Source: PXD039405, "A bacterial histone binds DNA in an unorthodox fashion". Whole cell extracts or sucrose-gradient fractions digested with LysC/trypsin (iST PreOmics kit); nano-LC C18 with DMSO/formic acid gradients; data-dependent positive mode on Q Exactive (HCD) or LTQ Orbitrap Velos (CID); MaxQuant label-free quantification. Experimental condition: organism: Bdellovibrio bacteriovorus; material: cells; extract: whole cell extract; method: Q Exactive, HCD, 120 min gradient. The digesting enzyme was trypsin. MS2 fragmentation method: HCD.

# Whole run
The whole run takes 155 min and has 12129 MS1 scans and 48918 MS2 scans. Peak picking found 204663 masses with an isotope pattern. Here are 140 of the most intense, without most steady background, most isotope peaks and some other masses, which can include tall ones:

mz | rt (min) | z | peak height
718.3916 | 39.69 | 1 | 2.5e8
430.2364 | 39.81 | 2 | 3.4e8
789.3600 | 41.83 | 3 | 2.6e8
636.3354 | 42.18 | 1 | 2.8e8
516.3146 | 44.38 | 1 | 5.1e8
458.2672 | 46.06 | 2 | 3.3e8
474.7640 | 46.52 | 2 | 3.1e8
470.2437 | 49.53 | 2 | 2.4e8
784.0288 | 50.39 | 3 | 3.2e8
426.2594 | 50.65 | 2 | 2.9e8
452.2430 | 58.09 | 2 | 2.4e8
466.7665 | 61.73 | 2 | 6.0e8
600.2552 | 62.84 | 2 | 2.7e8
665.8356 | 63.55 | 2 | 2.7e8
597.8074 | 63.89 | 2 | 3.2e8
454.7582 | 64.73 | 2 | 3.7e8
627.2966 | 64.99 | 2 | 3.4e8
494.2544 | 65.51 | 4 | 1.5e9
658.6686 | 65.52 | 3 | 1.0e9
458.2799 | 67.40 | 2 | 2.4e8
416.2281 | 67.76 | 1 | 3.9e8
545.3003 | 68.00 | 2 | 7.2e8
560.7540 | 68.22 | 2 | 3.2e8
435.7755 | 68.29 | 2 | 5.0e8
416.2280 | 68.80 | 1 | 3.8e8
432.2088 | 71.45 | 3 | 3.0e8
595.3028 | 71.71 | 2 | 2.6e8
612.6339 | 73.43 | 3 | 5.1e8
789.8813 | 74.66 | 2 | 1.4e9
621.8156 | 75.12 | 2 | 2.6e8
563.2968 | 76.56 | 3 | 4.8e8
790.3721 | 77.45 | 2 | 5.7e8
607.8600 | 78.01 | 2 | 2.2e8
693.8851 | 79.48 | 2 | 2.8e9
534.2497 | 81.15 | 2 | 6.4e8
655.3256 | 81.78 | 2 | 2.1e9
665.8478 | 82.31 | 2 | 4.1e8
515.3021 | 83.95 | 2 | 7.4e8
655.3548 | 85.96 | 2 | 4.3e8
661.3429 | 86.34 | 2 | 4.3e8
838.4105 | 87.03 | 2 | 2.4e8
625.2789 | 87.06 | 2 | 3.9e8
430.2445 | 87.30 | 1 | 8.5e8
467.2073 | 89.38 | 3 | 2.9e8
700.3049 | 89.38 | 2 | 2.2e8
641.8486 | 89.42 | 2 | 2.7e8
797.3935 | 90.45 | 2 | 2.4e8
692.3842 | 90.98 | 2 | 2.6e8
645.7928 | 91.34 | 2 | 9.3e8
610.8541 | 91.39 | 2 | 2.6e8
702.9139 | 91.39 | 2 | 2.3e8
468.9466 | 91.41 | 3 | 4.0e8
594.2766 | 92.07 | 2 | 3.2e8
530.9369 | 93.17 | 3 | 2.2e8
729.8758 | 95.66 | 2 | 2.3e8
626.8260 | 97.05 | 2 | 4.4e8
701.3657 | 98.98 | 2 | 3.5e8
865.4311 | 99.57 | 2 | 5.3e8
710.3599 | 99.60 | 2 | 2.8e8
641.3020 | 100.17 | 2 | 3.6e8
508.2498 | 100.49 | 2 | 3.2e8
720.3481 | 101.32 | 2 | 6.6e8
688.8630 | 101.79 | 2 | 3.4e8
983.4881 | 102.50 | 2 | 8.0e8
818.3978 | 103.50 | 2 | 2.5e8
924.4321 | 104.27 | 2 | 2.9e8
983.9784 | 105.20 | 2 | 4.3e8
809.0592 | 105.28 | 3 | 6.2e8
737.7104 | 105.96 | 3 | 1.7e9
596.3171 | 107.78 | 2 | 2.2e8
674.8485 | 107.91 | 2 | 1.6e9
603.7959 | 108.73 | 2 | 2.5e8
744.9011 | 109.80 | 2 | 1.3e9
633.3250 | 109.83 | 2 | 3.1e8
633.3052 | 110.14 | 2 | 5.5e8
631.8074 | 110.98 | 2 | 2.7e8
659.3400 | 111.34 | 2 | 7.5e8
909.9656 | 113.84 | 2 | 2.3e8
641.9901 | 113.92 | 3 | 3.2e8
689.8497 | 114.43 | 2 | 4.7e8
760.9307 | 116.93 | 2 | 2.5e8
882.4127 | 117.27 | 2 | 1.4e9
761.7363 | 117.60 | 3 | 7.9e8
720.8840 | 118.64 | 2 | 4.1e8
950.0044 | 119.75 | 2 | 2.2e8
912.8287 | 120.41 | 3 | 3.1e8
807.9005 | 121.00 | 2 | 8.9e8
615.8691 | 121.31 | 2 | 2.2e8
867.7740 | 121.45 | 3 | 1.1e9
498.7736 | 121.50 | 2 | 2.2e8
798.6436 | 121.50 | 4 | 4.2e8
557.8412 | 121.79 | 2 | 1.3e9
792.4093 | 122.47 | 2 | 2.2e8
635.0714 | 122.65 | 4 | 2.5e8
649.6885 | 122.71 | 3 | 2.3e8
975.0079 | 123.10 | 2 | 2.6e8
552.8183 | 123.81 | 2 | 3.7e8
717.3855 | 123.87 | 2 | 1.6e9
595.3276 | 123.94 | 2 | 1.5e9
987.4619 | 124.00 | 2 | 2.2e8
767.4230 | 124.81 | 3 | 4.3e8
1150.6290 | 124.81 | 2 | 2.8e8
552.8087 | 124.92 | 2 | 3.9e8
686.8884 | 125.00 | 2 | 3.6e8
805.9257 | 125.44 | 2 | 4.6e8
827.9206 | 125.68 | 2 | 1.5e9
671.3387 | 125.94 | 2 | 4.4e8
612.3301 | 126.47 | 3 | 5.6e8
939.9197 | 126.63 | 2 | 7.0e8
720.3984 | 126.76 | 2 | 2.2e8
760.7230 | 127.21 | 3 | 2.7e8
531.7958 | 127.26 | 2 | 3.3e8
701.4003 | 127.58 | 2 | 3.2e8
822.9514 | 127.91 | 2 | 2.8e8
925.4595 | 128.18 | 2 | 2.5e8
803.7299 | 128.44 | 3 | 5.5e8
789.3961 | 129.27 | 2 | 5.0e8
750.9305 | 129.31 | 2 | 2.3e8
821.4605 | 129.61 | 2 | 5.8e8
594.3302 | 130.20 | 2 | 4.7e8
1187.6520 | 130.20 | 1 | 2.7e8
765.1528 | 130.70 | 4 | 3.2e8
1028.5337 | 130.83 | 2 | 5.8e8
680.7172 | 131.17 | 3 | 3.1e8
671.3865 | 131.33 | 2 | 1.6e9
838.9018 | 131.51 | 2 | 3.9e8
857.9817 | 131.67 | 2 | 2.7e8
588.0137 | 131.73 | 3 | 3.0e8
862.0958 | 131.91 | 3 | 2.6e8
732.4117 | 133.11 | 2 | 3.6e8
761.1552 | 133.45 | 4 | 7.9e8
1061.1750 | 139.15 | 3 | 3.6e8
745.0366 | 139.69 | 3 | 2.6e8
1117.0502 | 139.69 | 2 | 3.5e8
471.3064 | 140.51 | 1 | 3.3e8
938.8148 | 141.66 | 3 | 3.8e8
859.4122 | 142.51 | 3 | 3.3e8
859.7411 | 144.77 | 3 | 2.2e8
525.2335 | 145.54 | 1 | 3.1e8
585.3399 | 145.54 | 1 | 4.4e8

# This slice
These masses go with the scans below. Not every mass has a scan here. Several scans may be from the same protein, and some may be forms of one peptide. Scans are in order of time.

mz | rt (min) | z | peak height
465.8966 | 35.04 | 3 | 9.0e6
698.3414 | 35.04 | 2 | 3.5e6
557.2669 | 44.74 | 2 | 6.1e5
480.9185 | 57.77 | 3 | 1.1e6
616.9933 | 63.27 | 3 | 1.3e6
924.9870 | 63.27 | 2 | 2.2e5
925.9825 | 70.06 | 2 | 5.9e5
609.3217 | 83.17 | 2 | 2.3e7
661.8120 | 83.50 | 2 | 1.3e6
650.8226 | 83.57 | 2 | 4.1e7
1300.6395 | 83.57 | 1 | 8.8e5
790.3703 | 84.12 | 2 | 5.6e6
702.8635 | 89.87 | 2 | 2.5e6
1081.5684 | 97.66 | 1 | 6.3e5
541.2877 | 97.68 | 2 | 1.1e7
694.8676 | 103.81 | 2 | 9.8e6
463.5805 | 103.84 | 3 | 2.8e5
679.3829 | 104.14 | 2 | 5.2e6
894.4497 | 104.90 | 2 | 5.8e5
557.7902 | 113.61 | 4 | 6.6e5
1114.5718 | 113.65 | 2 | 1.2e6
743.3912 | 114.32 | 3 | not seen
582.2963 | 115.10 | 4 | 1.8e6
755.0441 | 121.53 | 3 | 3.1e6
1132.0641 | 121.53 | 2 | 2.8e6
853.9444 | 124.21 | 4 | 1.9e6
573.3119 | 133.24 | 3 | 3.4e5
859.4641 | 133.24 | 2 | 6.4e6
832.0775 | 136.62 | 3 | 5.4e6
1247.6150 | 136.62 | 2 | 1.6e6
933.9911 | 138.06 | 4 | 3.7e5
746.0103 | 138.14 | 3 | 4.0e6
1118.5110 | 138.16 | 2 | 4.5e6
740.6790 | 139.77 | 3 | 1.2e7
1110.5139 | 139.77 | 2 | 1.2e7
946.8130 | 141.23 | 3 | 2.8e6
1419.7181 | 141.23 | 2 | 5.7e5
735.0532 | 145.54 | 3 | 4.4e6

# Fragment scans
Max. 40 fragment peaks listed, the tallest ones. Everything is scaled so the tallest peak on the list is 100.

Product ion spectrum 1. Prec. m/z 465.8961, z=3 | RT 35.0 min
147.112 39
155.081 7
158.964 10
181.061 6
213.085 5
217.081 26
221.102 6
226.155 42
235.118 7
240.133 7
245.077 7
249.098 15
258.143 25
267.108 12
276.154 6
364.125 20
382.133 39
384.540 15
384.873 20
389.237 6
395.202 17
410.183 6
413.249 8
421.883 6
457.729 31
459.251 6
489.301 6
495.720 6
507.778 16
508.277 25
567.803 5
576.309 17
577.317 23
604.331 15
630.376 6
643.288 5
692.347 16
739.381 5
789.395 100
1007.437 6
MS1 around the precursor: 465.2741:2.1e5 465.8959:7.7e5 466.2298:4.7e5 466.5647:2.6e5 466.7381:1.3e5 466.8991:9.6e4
Putative peptide: DEHPKPDSTLEK
Match confidence: firm
Source protein: AtoB protein (atoB, Q6MQQ6)
Peak labels: [(147.11, "y1"), (276.15, "y2"), (389.24, "y3"), (577.32, "y5"), (692.35, "y6"), (789.40, "y7"), (395.20, "y7^2+"), (459.25, "y8^2+"), (507.78, "y9^2+"), (576.31, "y10^2+"), (384.54, "y10^3+"), (245.08, "b2"), (382.13, "b3"), (410.18, "b7^2+"), (1007.44, "b9"), (258.14, "y2-H2O"), (364.13, "b3-H2O"), (217.08, "a2"), (213.09, "int PD"), (226.16, "int PK"), (235.12, "int HP"), (249.10, "int EH-H2O"), (267.11, "int EH"), (643.29, "int PDSTLE"), (384.87, "y10^3+ iso1")]

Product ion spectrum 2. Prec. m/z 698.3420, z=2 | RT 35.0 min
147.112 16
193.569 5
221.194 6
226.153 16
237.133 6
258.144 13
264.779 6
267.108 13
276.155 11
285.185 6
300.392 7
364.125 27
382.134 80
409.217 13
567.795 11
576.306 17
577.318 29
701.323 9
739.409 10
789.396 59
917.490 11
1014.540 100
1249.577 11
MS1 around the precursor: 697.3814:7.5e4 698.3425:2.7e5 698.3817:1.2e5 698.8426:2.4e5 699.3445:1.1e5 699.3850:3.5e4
The same neutral mass as scan 1, in a different charge state and at about the same time. Recurring here: scan 1's b3, y1, y2, y5, y7 and y10^2+.
Putative peptide: DEHPKPDSTLEK
Match confidence: firm
Source protein: AtoB protein (atoB, Q6MQQ6)
Peak labels: [(147.11, "y1"), (276.16, "y2"), (577.32, "y5"), (789.40, "y7"), (917.49, "y8"), (1014.54, "y9"), (576.31, "y10^2+"), (382.13, "b3"), (258.14, "y2-H2O"), (567.80, "y10-NH3^2+"), (364.13, "b3-H2O"), (226.15, "int PK"), (267.11, "int EH")]

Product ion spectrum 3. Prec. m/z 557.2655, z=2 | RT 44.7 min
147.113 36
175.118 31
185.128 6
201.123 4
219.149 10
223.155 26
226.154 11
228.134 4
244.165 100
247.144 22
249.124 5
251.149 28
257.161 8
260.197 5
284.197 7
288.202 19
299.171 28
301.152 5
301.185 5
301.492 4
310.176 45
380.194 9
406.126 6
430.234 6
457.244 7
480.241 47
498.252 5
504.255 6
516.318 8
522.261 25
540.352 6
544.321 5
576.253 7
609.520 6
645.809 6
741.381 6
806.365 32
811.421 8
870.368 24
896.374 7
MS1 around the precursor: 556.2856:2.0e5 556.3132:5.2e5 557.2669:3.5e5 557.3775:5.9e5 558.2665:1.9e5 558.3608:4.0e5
Putative peptide: HLEM[Oxidation]DIDPK
Match confidence: good
Source protein: Fe2OG dioxygenase domain-containing protein (Bd2023, Q6MLI6)
Peak labels: [(147.11, "y1"), (244.17, "y2"), (251.15, "b2"), (380.19, "b3"), (870.37, "b7"), (226.15, "y2-H2O"), (806.37, "b7-CH4SO"), (223.16, "a2")]

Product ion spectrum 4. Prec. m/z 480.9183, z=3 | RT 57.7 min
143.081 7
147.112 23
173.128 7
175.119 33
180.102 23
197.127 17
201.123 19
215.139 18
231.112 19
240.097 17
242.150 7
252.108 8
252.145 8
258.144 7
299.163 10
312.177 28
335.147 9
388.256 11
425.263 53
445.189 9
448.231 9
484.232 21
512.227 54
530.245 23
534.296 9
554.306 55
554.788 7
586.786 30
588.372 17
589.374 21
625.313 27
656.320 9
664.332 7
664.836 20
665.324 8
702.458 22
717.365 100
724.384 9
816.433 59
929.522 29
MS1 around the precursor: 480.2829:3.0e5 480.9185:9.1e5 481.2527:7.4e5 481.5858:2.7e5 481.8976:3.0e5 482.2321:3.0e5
Putative peptide: IM[Oxidation]NHLVYELHR
Match confidence: firm
Source protein: AtoB protein (atoB, Q6MQQ6)
Peak labels: [(175.12, "y1"), (312.18, "y2"), (425.26, "y3"), (554.31, "y4"), (717.37, "y5"), (816.43, "y6"), (929.52, "y7"), (664.33, "y10^2+"), (512.23, "b4"), (625.31, "b5"), (724.38, "b6"), (197.13, "b2-CH4SO"), (448.23, "b4-CH4SO"), (484.23, "a4"), (252.11, "int NH")]

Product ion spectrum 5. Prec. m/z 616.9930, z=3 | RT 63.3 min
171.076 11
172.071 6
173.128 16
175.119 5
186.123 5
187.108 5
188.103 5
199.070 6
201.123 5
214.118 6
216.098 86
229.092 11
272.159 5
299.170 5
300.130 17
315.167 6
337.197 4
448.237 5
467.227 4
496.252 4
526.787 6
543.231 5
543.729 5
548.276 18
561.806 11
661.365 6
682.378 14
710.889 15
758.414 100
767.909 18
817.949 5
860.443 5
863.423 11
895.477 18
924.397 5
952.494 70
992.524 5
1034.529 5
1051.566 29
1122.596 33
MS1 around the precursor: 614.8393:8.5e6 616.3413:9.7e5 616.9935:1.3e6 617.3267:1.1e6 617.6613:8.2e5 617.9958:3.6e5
Putative peptide: TNVNGGAIAVGHPLGASGTR
Match confidence: firm
Source protein: AtoB protein (atoB, Q6MQQ6)
Peak labels: [(175.12, "y1"), (548.28, "y6"), (661.37, "y7"), (758.41, "y8"), (895.48, "y9"), (448.24, "y9^2+"), (952.49, "y10"), (1051.57, "y11"), (1122.60, "y12"), (561.81, "y12^2+"), (682.38, "y15^2+"), (710.89, "y16^2+"), (767.91, "y17^2+"), (216.10, "b2"), (315.17, "b3"), (1034.53, "y11-NH3"), (199.07, "b2-NH3"), (188.10, "a2"), (172.07, "int NG"), (186.12, "int NV-CO"), (214.12, "int NV"), (229.09, "int NGG"), (299.17, "int GGAI"), (300.13, "int NGGA")]

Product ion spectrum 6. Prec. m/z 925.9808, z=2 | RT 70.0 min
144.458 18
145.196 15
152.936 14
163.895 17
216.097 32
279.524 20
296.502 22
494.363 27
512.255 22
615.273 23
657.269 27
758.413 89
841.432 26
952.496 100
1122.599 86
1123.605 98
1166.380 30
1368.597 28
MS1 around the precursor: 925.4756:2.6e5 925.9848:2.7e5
Putative peptide: TNVN[Deamidated]GGAIAVGHPLGASGTR with an M+1 precursor
Match confidence: good
Source protein: AtoB protein (atoB, Q6MQQ6)
Peak labels: [(758.41, "y8"), (952.50, "y10"), (1122.60, "y12"), (216.10, "b2"), (615.27, "b7"), (1123.61, "y12 iso1")]

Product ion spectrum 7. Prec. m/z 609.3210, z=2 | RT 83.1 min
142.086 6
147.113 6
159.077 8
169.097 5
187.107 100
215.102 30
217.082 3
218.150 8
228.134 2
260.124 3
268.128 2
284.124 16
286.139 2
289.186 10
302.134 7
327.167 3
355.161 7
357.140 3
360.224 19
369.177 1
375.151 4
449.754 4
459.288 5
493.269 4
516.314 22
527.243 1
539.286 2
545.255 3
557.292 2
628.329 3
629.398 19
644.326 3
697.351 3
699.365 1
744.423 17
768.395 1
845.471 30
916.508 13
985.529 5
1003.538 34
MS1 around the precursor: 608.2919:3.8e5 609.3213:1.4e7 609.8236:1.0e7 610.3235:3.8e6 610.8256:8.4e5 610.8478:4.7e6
Putative peptide: DVSATDLGVAAAK
Match confidence: firm
Source protein: AtoB protein (atoB, Q6MQQ6)
Peak labels: [(147.11, "y1"), (218.15, "y2"), (289.19, "y3"), (360.22, "y4"), (459.29, "y5"), (516.31, "y6"), (629.40, "y7"), (744.42, "y8"), (845.47, "y9"), (916.51, "y10"), (1003.54, "y11"), (215.10, "b2"), (302.13, "b3"), (449.75, "y10-H2O^2+"), (985.53, "y11-H2O"), (493.27, "y11-H2O^2+"), (284.12, "b3-H2O"), (355.16, "b4-H2O"), (187.11, "a2"), (159.08, "int SA"), (217.08, "int TD"), (228.13, "int GVA"), (260.12, "int SAT"), (286.14, "int DLG"), (375.15, "int SATD")]

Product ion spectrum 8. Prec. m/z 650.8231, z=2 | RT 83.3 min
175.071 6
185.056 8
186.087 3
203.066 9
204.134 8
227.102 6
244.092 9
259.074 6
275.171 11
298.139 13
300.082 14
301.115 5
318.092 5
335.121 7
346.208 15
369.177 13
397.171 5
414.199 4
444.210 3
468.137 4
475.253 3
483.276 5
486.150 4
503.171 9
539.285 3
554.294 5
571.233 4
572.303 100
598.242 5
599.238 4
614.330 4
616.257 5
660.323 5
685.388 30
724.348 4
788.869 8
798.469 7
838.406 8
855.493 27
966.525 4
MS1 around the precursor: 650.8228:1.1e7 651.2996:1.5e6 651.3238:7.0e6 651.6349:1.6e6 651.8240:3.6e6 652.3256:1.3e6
Putative peptide: DSDQGLIPEAAGK
Match confidence: firm
Source protein: Uncharacterized protein (Bd2586, Q6MK28)
Peak labels: [(204.13, "y2"), (275.17, "y3"), (346.21, "y4"), (475.25, "y5"), (572.30, "y6"), (685.39, "y7"), (798.47, "y8"), (855.49, "y9"), (203.07, "b2"), (318.09, "b3"), (503.17, "b5"), (616.26, "b6"), (554.29, "y6-H2O"), (966.53, "y10-NH3"), (483.28, "y10-H2O^2+"), (185.06, "b2-H2O"), (300.08, "b3-H2O"), (486.15, "b5-NH3"), (598.24, "b6-H2O"), (175.07, "a2"), (186.09, "int QG"), (227.10, "int PE"), (244.09, "int DQ"), (298.14, "int PEA"), (301.12, "int DQG"), (369.18, "int PEAA"), (414.20, "int DQGL")]

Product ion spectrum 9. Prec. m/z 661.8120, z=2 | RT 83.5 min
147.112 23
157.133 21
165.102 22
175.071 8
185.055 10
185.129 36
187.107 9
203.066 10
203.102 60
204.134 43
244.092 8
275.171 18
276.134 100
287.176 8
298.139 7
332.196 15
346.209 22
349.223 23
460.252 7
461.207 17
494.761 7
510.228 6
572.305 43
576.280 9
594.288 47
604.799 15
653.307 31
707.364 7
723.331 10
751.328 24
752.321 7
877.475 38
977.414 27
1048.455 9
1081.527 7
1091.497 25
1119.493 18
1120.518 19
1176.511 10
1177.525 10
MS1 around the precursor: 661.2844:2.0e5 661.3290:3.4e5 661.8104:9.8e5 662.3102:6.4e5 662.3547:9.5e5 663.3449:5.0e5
Against scan 8, this peptide measures about 21.98 Da heavier. The peaks in common include that scan's b2, y2, y3 and y4. Shifted by that mass: that scan's y6 to 594.29, y7 to 707.36, y9 to 877.48.
Putative peptide: DSDQGLIPEAAGK plus a sodium ion in place of a proton (+21.982 Da), site not determined
Match confidence: good
Source protein: Uncharacterized protein (Bd2586, Q6MK28)
Peak labels: [(147.11, "y1"), (204.13, "y2"), (275.17, "y3"), (346.21, "y4"), (594.29, "y6"), (707.36, "y7"), (877.48, "y9"), (203.07, "b2"), (977.41, "b9"), (1048.46, "b10"), (1119.49, "b11"), (1176.51, "b12"), (187.11, "y2-NH3"), (576.28, "y6-H2O"), (494.76, "y10-NH3^2+"), (185.06, "b2-H2O"), (175.07, "a2"), (1091.50, "a11"), (244.09, "int DQ")]

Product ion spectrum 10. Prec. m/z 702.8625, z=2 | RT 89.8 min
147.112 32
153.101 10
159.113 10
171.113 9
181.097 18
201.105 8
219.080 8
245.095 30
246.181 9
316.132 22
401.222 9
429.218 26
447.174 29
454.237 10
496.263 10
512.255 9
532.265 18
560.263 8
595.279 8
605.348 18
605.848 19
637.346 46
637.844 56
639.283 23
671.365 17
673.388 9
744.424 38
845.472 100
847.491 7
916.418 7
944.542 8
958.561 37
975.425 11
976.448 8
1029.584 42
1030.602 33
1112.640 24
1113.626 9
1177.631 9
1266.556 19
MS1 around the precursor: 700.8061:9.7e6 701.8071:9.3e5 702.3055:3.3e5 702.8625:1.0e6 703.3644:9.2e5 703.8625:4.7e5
Putative peptide: M[Oxidation]PMAITAENLAVK
Match confidence: tentative
Other possibilities: MPM[Oxidation]AITAENLAVK, tentative
Source protein: AtoB protein (atoB, Q6MQQ6)
Peak labels (first sequence): [(147.11, "y1"), (246.18, "y2"), (673.39, "y6"), (744.42, "y7"), (845.47, "y8"), (958.56, "y9"), (1029.58, "y10"), (245.10, "b2"), (447.17, "b4"), (975.43, "b9"), (181.10, "b2-CH4SO"), (171.11, "int AV")]

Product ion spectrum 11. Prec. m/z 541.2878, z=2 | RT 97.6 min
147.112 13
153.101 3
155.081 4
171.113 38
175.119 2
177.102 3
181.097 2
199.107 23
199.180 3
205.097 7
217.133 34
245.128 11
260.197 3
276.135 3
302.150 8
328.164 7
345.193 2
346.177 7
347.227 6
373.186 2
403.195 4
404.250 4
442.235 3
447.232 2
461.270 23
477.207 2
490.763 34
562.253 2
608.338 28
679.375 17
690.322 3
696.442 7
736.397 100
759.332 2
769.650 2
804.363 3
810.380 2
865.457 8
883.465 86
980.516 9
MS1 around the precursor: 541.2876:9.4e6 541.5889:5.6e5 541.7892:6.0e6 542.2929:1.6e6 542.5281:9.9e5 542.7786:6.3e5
Putative peptide: TPFGAFGGSLK
Match confidence: firm
Source protein: AtoB protein (atoB, Q6MQQ6)
Peak labels: [(147.11, "y1"), (260.20, "y2"), (347.23, "y3"), (404.25, "y4"), (461.27, "y5"), (608.34, "y6"), (679.38, "y7"), (736.40, "y8"), (883.47, "y9"), (442.24, "y9^2+"), (980.52, "y10"), (490.76, "y10^2+"), (199.11, "b2"), (346.18, "b3"), (403.20, "b4"), (865.46, "y9-H2O"), (181.10, "b2-H2O"), (328.16, "b3-H2O"), (804.36, "b9-H2O"), (171.11, "a2"), (177.10, "int FG-CO"), (205.10, "int FG"), (217.13, "int PF-CO"), (245.13, "int PF"), (276.14, "int FGA"), (302.15, "int PFG"), (373.19, "int PFGA")]

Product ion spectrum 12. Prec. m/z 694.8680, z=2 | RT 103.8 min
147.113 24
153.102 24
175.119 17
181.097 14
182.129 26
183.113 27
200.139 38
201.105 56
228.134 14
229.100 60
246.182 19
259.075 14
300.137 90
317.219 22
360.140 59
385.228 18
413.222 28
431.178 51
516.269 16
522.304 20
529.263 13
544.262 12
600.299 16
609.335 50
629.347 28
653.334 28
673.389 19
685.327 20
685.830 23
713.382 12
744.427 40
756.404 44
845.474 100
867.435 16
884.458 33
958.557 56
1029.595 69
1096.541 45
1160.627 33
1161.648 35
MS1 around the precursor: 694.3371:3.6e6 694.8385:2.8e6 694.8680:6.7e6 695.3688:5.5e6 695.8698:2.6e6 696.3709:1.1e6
Putative peptide: MPMAITAENLAVK
Match confidence: firm
Source protein: AtoB protein (atoB, Q6MQQ6)
Peak labels: [(147.11, "y1"), (246.18, "y2"), (317.22, "y3"), (673.39, "y6"), (744.43, "y7"), (845.47, "y8"), (958.56, "y9"), (1029.60, "y10"), (1160.63, "y11"), (629.35, "y12^2+"), (229.10, "b2"), (360.14, "b3"), (431.18, "b4"), (544.26, "b5"), (201.11, "a2"), (516.27, "a5"), (200.14, "int NL-CO"), (228.13, "int NL"), (300.14, "int PMA"), (413.22, "int PMAI")]

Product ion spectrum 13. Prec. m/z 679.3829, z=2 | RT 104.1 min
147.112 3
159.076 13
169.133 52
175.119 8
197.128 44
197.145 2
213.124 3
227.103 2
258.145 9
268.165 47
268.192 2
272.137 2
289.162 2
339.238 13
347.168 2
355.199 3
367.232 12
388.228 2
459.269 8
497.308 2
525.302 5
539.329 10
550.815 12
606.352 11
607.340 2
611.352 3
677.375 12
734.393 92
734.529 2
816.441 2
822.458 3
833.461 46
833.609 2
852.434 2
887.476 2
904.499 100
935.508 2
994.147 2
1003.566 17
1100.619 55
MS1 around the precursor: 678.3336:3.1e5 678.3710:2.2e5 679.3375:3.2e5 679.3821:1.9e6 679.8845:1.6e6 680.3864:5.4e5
Putative peptide: TGVPVAVGAFAVNR
Match confidence: firm
Source protein: AtoB protein (atoB, Q6MQQ6)
Peak labels: [(175.12, "y1"), (289.16, "y2"), (388.23, "y3"), (459.27, "y4"), (677.38, "y6"), (734.39, "y7"), (833.46, "y8"), (904.50, "y9"), (1003.57, "y10"), (1100.62, "y11"), (550.82, "y11^2+"), (159.08, "b2"), (258.15, "b3"), (355.20, "b4"), (525.30, "b6"), (272.14, "y2-NH3"), (816.44, "y8-NH3"), (887.48, "y9-NH3"), (497.31, "a6"), (169.13, "int VP-CO"), (197.13, "int VP"), (268.17, "int PVA"), (347.17, "int GAFA"), (367.23, "int VPVA")]

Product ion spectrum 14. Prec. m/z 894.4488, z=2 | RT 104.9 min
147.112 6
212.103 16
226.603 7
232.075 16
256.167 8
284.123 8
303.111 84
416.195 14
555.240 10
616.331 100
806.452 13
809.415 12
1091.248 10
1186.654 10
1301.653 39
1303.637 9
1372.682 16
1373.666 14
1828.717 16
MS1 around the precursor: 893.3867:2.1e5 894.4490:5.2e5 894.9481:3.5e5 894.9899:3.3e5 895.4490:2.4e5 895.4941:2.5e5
Putative peptide: unidentified

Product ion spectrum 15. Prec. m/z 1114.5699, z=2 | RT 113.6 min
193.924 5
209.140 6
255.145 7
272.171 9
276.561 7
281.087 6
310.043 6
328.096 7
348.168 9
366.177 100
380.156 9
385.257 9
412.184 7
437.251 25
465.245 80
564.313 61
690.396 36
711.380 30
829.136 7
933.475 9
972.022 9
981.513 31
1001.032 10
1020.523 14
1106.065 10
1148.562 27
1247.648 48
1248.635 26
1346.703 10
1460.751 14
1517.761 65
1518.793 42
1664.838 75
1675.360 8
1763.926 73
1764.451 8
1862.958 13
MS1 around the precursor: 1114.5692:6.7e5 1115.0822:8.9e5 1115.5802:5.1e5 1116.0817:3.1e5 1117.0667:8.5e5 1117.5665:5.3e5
Putative peptide: IDHVVFGNVVQSGADAAYLPR
Match confidence: good
Source protein: AtoB protein (atoB, Q6MQQ6)
Peak labels: [(272.17, "y2"), (385.26, "y3"), (690.40, "y6"), (933.48, "y9"), (1020.52, "y10"), (1148.56, "y11"), (1247.65, "y12"), (1346.70, "y13"), (1460.75, "y14"), (1517.76, "y15"), (1664.84, "y16"), (1763.93, "y17"), (1862.96, "y18"), (366.18, "b3"), (465.25, "b4"), (564.31, "b5"), (711.38, "b6"), (981.51, "b9"), (255.15, "y2-NH3"), (348.17, "b3-H2O"), (437.25, "a4"), (1106.07, "p-NH3^2+")]

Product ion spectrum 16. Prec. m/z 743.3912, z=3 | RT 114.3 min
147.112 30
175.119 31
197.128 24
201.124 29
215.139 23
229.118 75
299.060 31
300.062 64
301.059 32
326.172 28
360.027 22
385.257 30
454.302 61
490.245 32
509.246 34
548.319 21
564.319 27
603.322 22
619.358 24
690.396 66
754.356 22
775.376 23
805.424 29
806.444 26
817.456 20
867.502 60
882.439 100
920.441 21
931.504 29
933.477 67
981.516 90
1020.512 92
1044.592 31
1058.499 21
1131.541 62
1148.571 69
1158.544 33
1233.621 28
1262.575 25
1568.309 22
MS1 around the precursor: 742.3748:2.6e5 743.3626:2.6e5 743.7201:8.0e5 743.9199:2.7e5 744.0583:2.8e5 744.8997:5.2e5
Same neutral mass as scan 15, at another charge. The peaks in common include scan 15's b5, b9, y3, y6, y9, y10 and y11.
Putative peptide: IDHVVFGNVVQSGADAAYLPR
Match confidence: good
Source protein: AtoB protein (atoB, Q6MQQ6)
Peak labels: [(175.12, "y1"), (385.26, "y3"), (548.32, "y4"), (619.36, "y5"), (690.40, "y6"), (805.42, "y7"), (933.48, "y9"), (1020.51, "y10"), (1148.57, "y11"), (229.12, "b2"), (564.32, "b5"), (882.44, "b8"), (981.52, "b9"), (1131.54, "y11-NH3"), (201.12, "a2")]
Likely interfering peptide: LTEVLNTIIAPM[Oxidation]R [z=2] - b2 215.14, y4 490.25, y7 817.46, y8 931.50, y9 1044.59

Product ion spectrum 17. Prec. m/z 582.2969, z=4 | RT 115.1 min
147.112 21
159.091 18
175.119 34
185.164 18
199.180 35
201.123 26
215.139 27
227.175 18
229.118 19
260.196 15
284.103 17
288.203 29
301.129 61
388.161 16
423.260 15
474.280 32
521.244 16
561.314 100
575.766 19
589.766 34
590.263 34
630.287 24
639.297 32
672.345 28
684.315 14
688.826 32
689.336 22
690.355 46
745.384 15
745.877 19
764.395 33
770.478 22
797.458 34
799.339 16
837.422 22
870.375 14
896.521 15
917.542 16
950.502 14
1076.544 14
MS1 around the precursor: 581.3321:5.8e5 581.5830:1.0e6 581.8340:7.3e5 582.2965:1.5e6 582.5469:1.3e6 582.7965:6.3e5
Putative peptide: YHSLEPQEGHVVLFESWLR
Match confidence: firm
Source protein: Fe2OG dioxygenase domain-containing protein (Bd2023, Q6MLI6)
Peak labels: [(175.12, "y1"), (288.20, "y2"), (474.28, "y3"), (561.31, "y4"), (690.36, "y5"), (837.42, "y6"), (950.50, "y7"), (301.13, "b2"), (388.16, "b3"), (630.29, "b5"), (589.77, "b10^2+"), (639.30, "b11^2+"), (688.83, "b12^2+"), (745.38, "b13^2+"), (1076.54, "b18^2+"), (672.35, "y5-H2O"), (201.12, "int SL"), (159.09, "imm W"), (590.26, "b10^2+ iso1")]

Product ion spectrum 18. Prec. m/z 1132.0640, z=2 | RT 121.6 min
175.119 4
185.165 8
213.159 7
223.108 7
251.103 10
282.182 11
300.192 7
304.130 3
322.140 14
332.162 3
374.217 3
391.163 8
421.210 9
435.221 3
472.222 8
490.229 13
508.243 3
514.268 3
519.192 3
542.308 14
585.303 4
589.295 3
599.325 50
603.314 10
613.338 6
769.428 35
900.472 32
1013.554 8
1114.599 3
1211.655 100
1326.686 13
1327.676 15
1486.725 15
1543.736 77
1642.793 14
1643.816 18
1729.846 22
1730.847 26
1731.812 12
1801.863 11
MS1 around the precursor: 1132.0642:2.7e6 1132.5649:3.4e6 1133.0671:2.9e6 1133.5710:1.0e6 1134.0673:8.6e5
Putative peptide: IVSYASVGC[Carbamidomethyl]DPTIMGIGPAGAAR
Match confidence: firm
Source protein: AtoB protein (atoB, Q6MQQ6)
Peak labels: [(175.12, "y1"), (374.22, "y4"), (542.31, "y6"), (599.33, "y7"), (769.43, "y9"), (900.47, "y10"), (1013.55, "y11"), (1114.60, "y12"), (1211.66, "y13"), (1326.69, "y14"), (1486.73, "y15"), (1543.74, "y16"), (1642.79, "y17"), (1729.85, "y18"), (213.16, "b2"), (300.19, "b3"), (282.18, "b3-H2O"), (603.31, "b6-H2O"), (185.17, "a2"), (223.11, "int SY-CO"), (251.10, "int SY"), (304.13, "int SYA-H2O"), (322.14, "int SYA"), (421.21, "int VSYA"), (613.34, "int PTIMGI"), (1730.85, "y18 iso1")]

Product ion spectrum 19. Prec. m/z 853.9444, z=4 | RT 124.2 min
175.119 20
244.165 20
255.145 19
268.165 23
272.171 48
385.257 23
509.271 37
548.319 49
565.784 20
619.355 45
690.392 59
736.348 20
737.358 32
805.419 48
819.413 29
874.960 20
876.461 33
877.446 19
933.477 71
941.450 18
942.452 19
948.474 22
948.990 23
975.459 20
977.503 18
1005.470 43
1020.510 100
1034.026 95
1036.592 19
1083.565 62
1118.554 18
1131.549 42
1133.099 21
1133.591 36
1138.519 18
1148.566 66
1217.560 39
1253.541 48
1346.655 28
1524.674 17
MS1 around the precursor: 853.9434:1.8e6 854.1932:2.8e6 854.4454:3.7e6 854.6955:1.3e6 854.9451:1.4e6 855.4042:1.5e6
Compared with scan 16, this peptide measures about 1184.60 Da heavier. The peaks in common include scan 16's y3, y4, y5, y6, y7, y9, y10 and y11.
Putative peptide: ATLEQAGLSADKIDHVVFGNVVQSGADAAYLPR
Match confidence: good
Source protein: AtoB protein (atoB, Q6MQQ6)
Peak labels: [(175.12, "y1"), (272.17, "y2"), (385.26, "y3"), (548.32, "y4"), (619.36, "y5"), (690.39, "y6"), (805.42, "y7"), (876.46, "y8"), (933.48, "y9"), (1020.51, "y10"), (1148.57, "y11"), (874.96, "b17^2+"), (1034.03, "b20^2+"), (1083.57, "b21^2+"), (1133.10, "b22^2+"), (255.15, "y2-NH3"), (1131.55, "y11-NH3"), (565.78, "y11-H2O^2+"), (268.17, "b3-H2O"), (1133.59, "b22^2+ iso1")]

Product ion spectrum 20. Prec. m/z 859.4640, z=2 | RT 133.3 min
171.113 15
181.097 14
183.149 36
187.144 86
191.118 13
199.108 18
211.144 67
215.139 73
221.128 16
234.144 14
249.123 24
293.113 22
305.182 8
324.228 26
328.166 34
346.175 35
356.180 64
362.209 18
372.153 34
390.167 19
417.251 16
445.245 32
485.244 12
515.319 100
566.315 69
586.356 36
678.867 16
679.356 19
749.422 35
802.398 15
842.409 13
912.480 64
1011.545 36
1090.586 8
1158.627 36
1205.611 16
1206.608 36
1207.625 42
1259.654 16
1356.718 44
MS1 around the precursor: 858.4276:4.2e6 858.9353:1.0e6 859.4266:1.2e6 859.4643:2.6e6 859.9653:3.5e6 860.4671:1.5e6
Putative peptide: TLFPTFVYYAPLASK
Match confidence: firm
Source protein: Fe2OG dioxygenase domain-containing protein (Bd2023, Q6MLI6)
Peak labels: [(234.14, "y2"), (305.18, "y3"), (515.32, "y5"), (586.36, "y6"), (749.42, "y7"), (912.48, "y8"), (1011.55, "y9"), (1158.63, "y10"), (1259.65, "y11"), (1356.72, "y12"), (678.87, "y12^2+"), (215.14, "b2"), (362.21, "b3"), (187.14, "a2"), (171.11, "int PT-CO"), (181.10, "int PT-H2O"), (183.15, "int PL-CO"), (199.11, "int PT"), (211.14, "int PL"), (221.13, "int TF-CO"), (249.12, "int TF"), (328.17, "int FPT-H2O"), (346.18, "int FPT"), (445.25, "int PTFV")]

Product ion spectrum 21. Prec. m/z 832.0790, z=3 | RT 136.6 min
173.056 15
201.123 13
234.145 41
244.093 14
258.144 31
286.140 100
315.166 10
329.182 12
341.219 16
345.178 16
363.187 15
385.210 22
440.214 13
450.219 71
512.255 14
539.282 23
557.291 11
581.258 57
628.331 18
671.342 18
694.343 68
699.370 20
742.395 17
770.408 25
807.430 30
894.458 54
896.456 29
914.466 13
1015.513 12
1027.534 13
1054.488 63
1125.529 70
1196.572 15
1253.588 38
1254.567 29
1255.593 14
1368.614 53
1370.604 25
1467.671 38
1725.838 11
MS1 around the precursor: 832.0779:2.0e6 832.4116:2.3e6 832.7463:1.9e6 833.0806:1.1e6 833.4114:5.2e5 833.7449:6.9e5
Putative peptide: DGIVTAAAASGIVDGAAC[Carbamidomethyl]SLLMSESK
Match confidence: firm
Source protein: AtoB protein (atoB, Q6MQQ6)
Peak labels: [(234.15, "y2"), (363.19, "y3"), (450.22, "y4"), (581.26, "y5"), (694.34, "y6"), (807.43, "y7"), (894.46, "y8"), (1054.49, "y9"), (1125.53, "y10"), (1196.57, "y11"), (1253.59, "y12"), (1368.61, "y13"), (1467.67, "y14"), (173.06, "b2"), (286.14, "b3"), (385.21, "b4"), (557.29, "b6"), (628.33, "b7"), (699.37, "b8"), (770.41, "b9"), (914.47, "b11"), (1027.53, "b12"), (345.18, "y3-H2O"), (539.28, "b6-H2O"), (896.46, "b11-H2O"), (258.14, "a3"), (201.12, "int VT"), (244.09, "int DGA"), (315.17, "int TAAA"), (329.18, "int ASGI")]

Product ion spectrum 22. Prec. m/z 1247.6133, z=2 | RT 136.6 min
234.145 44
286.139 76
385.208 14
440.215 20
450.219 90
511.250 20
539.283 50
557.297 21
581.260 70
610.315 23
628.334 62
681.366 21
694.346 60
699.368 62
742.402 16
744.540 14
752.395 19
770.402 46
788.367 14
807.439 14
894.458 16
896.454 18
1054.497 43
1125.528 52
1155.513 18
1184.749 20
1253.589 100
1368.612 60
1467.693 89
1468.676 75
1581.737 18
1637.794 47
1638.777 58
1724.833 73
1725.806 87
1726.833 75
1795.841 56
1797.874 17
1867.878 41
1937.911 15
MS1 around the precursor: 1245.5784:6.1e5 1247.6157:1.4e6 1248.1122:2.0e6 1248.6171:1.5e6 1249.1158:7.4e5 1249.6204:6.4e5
Same neutral mass as scan 21, at another charge and at about the same time. Recurring here: that scan's y6, y7, y8, y9, y10, y12, y13 and y14.
Putative peptide: DGIVTAAAASGIVDGAAC[Carbamidomethyl]SLLMSESK
Match confidence: firm
Source protein: AtoB protein (atoB, Q6MQQ6)
Peak labels: [(234.15, "y2"), (450.22, "y4"), (581.26, "y5"), (694.35, "y6"), (807.44, "y7"), (894.46, "y8"), (1054.50, "y9"), (1125.53, "y10"), (1253.59, "y12"), (1368.61, "y13"), (1467.69, "y14"), (1637.79, "y16"), (1724.83, "y17"), (1795.84, "y18"), (1937.91, "y20"), (286.14, "b3"), (385.21, "b4"), (557.30, "b6"), (628.33, "b7"), (699.37, "b8"), (770.40, "b9"), (539.28, "b6-H2O"), (610.32, "b7-H2O"), (681.37, "b8-H2O"), (752.40, "b9-H2O"), (896.45, "b11-H2O")]

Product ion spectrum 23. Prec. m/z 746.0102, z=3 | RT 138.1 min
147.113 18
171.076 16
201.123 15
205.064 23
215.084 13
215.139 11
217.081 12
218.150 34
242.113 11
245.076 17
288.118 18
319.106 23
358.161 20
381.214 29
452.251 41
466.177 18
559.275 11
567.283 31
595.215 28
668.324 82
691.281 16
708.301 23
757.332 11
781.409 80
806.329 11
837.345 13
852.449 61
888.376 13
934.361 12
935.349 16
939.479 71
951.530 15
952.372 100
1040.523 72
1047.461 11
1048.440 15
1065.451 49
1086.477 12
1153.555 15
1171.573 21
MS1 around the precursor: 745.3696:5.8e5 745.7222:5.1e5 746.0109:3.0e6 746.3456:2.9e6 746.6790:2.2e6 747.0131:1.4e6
Putative peptide: M[Oxidation]GNFELEDLMTSALTDAYAK
Match confidence: firm
Source protein: AtoB protein (atoB, Q6MQQ6)
Peak labels: [(147.11, "y1"), (218.15, "y2"), (381.21, "y3"), (452.25, "y4"), (567.28, "y5"), (668.32, "y6"), (781.41, "y7"), (852.45, "y8"), (939.48, "y9"), (1040.52, "y10"), (1171.57, "y11"), (205.06, "b2"), (319.11, "b3"), (466.18, "b4"), (595.22, "b5"), (708.30, "b6"), (837.35, "b7"), (952.37, "b8"), (1065.45, "b9"), (201.12, "y2-NH3"), (1153.56, "y11-H2O"), (691.28, "b6-NH3"), (888.38, "b8-CH4SO"), (934.36, "b8-H2O"), (935.35, "b8-NH3"), (215.14, "int LT"), (217.08, "int TD"), (245.08, "int ED"), (288.12, "int TDA"), (358.16, "int LED")]

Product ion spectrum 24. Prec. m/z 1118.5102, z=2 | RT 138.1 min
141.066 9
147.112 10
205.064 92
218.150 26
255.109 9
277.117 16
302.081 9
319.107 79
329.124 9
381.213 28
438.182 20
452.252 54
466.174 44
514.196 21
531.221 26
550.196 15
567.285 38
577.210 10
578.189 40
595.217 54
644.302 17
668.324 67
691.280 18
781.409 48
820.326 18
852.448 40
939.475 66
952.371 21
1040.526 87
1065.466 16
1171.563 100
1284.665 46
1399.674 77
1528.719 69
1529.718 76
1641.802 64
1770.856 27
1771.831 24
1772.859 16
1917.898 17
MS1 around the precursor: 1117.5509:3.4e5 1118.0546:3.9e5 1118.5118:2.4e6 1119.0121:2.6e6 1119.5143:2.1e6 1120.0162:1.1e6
Same neutral mass as scan 23, in a different charge state and at about the same time. The peaks in common include that scan's y4, y5, y6, y7, y8, y9, y10 and y11.
Putative peptide: M[Oxidation]GNFELEDLMTSALTDAYAK
Match confidence: firm
Source protein: AtoB protein (atoB, Q6MQQ6)
Peak labels: [(147.11, "y1"), (218.15, "y2"), (381.21, "y3"), (452.25, "y4"), (567.29, "y5"), (668.32, "y6"), (781.41, "y7"), (852.45, "y8"), (939.48, "y9"), (1040.53, "y10"), (1171.56, "y11"), (1284.67, "y12"), (1399.67, "y13"), (1528.72, "y14"), (1641.80, "y15"), (1770.86, "y16"), (1917.90, "y17"), (205.06, "b2"), (319.11, "b3"), (466.17, "b4"), (595.22, "b5"), (952.37, "b8"), (1065.47, "b9"), (141.07, "b2-CH4SO"), (255.11, "b3-CH4SO"), (302.08, "b3-NH3"), (531.22, "b5-CH4SO"), (577.21, "b5-H2O"), (578.19, "b5-NH3"), (644.30, "b6-CH4SO"), (691.28, "b6-NH3"), (820.33, "b7-NH3"), (438.18, "a4"), (277.12, "int FE"), (1529.72, "y14 iso1")]

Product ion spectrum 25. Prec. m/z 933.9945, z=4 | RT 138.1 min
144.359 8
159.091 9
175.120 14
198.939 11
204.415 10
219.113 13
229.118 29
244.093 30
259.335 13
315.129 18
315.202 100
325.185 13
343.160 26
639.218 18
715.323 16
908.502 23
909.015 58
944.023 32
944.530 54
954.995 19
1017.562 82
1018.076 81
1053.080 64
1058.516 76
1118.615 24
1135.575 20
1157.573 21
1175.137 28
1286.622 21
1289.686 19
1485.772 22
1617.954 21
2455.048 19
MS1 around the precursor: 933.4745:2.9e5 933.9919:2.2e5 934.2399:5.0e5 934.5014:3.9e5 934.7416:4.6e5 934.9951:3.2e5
Putative peptide: AGLTLDQMDLVEVNEAFAAQYLAVEKELKLDPAK
Match confidence: tentative
Source protein: AtoB protein (atoB, Q6MQQ6), if the peptide is right
Peak labels: [(315.20, "y3"), (908.50, "y16^2+"), (944.02, "y17^2+"), (1017.56, "y18^2+"), (1053.08, "y19^2+"), (1058.52, "b10"), (1157.57, "b11"), (1286.62, "b12"), (325.19, "b4-H2O"), (219.11, "int AF"), (229.12, "int LD"), (244.09, "int DQ"), (315.13, "int NEA"), (343.16, "int EVN"), (944.53, "y17^2+ iso1")]

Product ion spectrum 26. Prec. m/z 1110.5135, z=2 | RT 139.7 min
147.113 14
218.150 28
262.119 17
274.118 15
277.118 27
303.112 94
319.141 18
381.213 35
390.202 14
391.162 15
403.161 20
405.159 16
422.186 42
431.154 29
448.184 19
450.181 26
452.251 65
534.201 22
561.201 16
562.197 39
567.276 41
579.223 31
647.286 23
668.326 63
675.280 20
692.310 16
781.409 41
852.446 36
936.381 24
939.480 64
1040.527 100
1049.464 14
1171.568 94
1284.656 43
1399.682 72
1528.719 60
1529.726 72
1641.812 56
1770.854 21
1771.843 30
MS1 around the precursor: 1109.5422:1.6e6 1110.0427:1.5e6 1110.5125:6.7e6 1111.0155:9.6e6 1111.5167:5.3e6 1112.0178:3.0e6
Against scan 24, the neutral mass is about 15.99 Da lighter. Shared peaks include scan 24's y9, y10, y11, y12, y13, y14, y15 and y16. Moved by the same mass: that scan's b3 to 303.11, b4 to 450.18, b5 to 579.22, b8 to 936.38, b9 to 1049.46.
Putative peptide: MGNFELEDLMTSALTDAYAK
Match confidence: firm
Source protein: AtoB protein (atoB, Q6MQQ6)
Peak labels: [(147.11, "y1"), (218.15, "y2"), (381.21, "y3"), (452.25, "y4"), (567.28, "y5"), (668.33, "y6"), (781.41, "y7"), (852.45, "y8"), (939.48, "y9"), (1040.53, "y10"), (1171.57, "y11"), (1284.66, "y12"), (1399.68, "y13"), (1528.72, "y14"), (1641.81, "y15"), (1770.85, "y16"), (303.11, "b3"), (450.18, "b4"), (579.22, "b5"), (692.31, "b6"), (936.38, "b8"), (1049.46, "b9"), (562.20, "b5-NH3"), (675.28, "b6-NH3"), (422.19, "a4"), (262.12, "int NF"), (277.12, "int FE"), (319.14, "int GNF"), (390.20, "int FEL"), (391.16, "int NFE"), (448.18, "int GNFE"), (1529.73, "y14 iso1")]

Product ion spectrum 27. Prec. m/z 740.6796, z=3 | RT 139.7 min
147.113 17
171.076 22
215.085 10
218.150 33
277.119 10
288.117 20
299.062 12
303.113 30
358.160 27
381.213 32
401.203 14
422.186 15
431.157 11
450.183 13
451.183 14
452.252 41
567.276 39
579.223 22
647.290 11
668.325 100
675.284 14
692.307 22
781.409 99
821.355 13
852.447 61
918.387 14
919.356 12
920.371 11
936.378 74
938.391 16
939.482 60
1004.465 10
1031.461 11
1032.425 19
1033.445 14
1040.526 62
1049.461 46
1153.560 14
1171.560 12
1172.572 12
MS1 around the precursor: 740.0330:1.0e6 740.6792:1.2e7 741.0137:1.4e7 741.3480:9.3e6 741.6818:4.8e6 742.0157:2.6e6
Same neutral mass as scan 26, at another charge and at about the same time. Recurring here: scan 26's y4, y5, y6, y7, y8, y9, y10 and y11.
Putative peptide: MGNFELEDLMTSALTDAYAK
Match confidence: firm
Source protein: AtoB protein (atoB, Q6MQQ6)
Peak labels: [(147.11, "y1"), (218.15, "y2"), (381.21, "y3"), (452.25, "y4"), (567.28, "y5"), (668.33, "y6"), (781.41, "y7"), (852.45, "y8"), (939.48, "y9"), (1040.53, "y10"), (1171.56, "y11"), (303.11, "b3"), (450.18, "b4"), (579.22, "b5"), (692.31, "b6"), (821.36, "b7"), (936.38, "b8"), (1049.46, "b9"), (1153.56, "y11-H2O"), (675.28, "b6-NH3"), (919.36, "b8-NH3"), (1032.43, "b9-NH3"), (422.19, "a4"), (277.12, "int FE"), (288.12, "int TDA"), (358.16, "int LED"), (401.20, "int ALTD"), (451.18, "int TDAY"), (1172.57, "y11 iso1")]

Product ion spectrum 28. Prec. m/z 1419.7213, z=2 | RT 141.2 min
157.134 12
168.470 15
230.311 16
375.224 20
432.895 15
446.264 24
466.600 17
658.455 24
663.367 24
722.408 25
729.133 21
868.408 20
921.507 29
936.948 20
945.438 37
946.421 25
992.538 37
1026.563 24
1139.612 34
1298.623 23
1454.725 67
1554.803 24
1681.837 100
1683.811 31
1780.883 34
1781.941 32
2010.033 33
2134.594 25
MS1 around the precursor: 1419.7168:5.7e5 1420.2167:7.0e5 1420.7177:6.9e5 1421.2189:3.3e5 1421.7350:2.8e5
Putative peptide: AGLTLDQMDLVEVNEAFAAQYLAVEK
Match confidence: good
Source protein: AtoB protein (atoB, Q6MQQ6)
Peak labels: [(375.22, "y3"), (446.26, "y4"), (722.41, "y6"), (921.51, "y8"), (992.54, "y9"), (1139.61, "y10"), (1681.84, "y15"), (945.44, "b9")]

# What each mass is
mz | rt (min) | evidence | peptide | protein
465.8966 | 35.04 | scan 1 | DEHPKPDSTLEK | atoB
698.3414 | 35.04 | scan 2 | DEHPKPDSTLEK | atoB
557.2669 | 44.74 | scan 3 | HLEM[Oxidation]DIDPK | Fe2OG dioxygenase domain-containing protein (Q6MLI6)
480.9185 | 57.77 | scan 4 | IM[Oxidation]NHLVYELHR | atoB
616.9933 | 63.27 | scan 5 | TNVNGGAIAVGHPLGASGTR | atoB
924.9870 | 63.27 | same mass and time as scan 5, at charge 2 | TNVNGGAIAVGHPLGASGTR | atoB
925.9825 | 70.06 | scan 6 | TNVN[Deamidated]GGAIAVGHPLGASGTR with an M+1 precursor | atoB
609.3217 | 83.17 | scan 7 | DVSATDLGVAAAK | atoB
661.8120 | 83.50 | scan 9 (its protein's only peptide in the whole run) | DSDQGLIPEAAGK + a sodium ion in place of a proton (+21.982 Da) (site open) | Uncharacterized protein (Q6MK28) (rests on one peptide)
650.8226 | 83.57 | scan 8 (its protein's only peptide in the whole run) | DSDQGLIPEAAGK | Uncharacterized protein (Q6MK28) (rests on one peptide)
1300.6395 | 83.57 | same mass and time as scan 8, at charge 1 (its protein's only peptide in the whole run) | DSDQGLIPEAAGK | Uncharacterized protein (Q6MK28) (rests on one peptide)
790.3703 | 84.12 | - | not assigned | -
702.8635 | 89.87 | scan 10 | M[Oxidation]PMAITAENLAVK (site uncertain) | atoB
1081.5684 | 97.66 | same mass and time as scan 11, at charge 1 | TPFGAFGGSLK | atoB
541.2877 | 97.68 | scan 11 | TPFGAFGGSLK | atoB
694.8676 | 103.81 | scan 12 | MPMAITAENLAVK | atoB
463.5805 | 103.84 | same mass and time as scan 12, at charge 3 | MPMAITAENLAVK | atoB
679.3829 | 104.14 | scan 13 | TGVPVAVGAFAVNR | atoB
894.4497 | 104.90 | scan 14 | not assigned | -
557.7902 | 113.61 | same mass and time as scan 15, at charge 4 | IDHVVFGNVVQSGADAAYLPR | atoB
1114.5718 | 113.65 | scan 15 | IDHVVFGNVVQSGADAAYLPR | atoB
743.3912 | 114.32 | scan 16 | IDHVVFGNVVQSGADAAYLPR | atoB
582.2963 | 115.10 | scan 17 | YHSLEPQEGHVVLFESWLR | Fe2OG dioxygenase domain-containing protein (Q6MLI6)
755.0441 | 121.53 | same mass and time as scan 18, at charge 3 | IVSYASVGC[Carbamidomethyl]DPTIMGIGPAGAAR | atoB
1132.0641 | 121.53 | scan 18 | IVSYASVGC[Carbamidomethyl]DPTIMGIGPAGAAR | atoB
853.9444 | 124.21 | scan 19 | ATLEQAGLSADKIDHVVFGNVVQSGADAAYLPR | atoB
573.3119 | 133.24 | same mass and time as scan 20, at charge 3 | TLFPTFVYYAPLASK | Fe2OG dioxygenase domain-containing protein (Q6MLI6)
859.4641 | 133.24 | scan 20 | TLFPTFVYYAPLASK | Fe2OG dioxygenase domain-containing protein (Q6MLI6)
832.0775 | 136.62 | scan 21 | DGIVTAAAASGIVDGAAC[Carbamidomethyl]SLLMSESK | atoB
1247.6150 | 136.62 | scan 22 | DGIVTAAAASGIVDGAAC[Carbamidomethyl]SLLMSESK | atoB
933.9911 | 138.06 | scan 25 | AGLTLDQMDLVEVNEAFAAQYLAVEKELKLDPAK (uncertain) | atoB, if the peptide is right
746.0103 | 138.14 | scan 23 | M[Oxidation]GNFELEDLMTSALTDAYAK | atoB
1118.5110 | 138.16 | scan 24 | M[Oxidation]GNFELEDLMTSALTDAYAK | atoB
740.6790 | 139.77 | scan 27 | MGNFELEDLMTSALTDAYAK | atoB
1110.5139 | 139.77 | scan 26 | MGNFELEDLMTSALTDAYAK | atoB
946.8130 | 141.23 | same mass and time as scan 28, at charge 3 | AGLTLDQMDLVEVNEAFAAQYLAVEK | atoB
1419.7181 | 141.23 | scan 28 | AGLTLDQMDLVEVNEAFAAQYLAVEK | atoB
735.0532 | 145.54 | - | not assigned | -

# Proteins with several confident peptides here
- Scans 1, 2, 4, 5, 6, 7, 10, 11, 12, 13, 15, 16, 18, 19, 21, 22, 23, 24, 26, 27 and 28: 13 peptides of AtoB protein (atoB, Q6MQQ6). These scans cover residues 12-68, 74-87, 136-168, 217-228, 239-264, 276-298, 304-329 and 338-368 of its 393 residues. Scan 25 may belong here too.
- Scans 3, 17 and 20: 3 peptides of Fe2OG dioxygenase domain-containing protein (Bd2023, Q6MLI6). These scans cover residues 4-18, 85-93 and 163-181 of its 203 residues.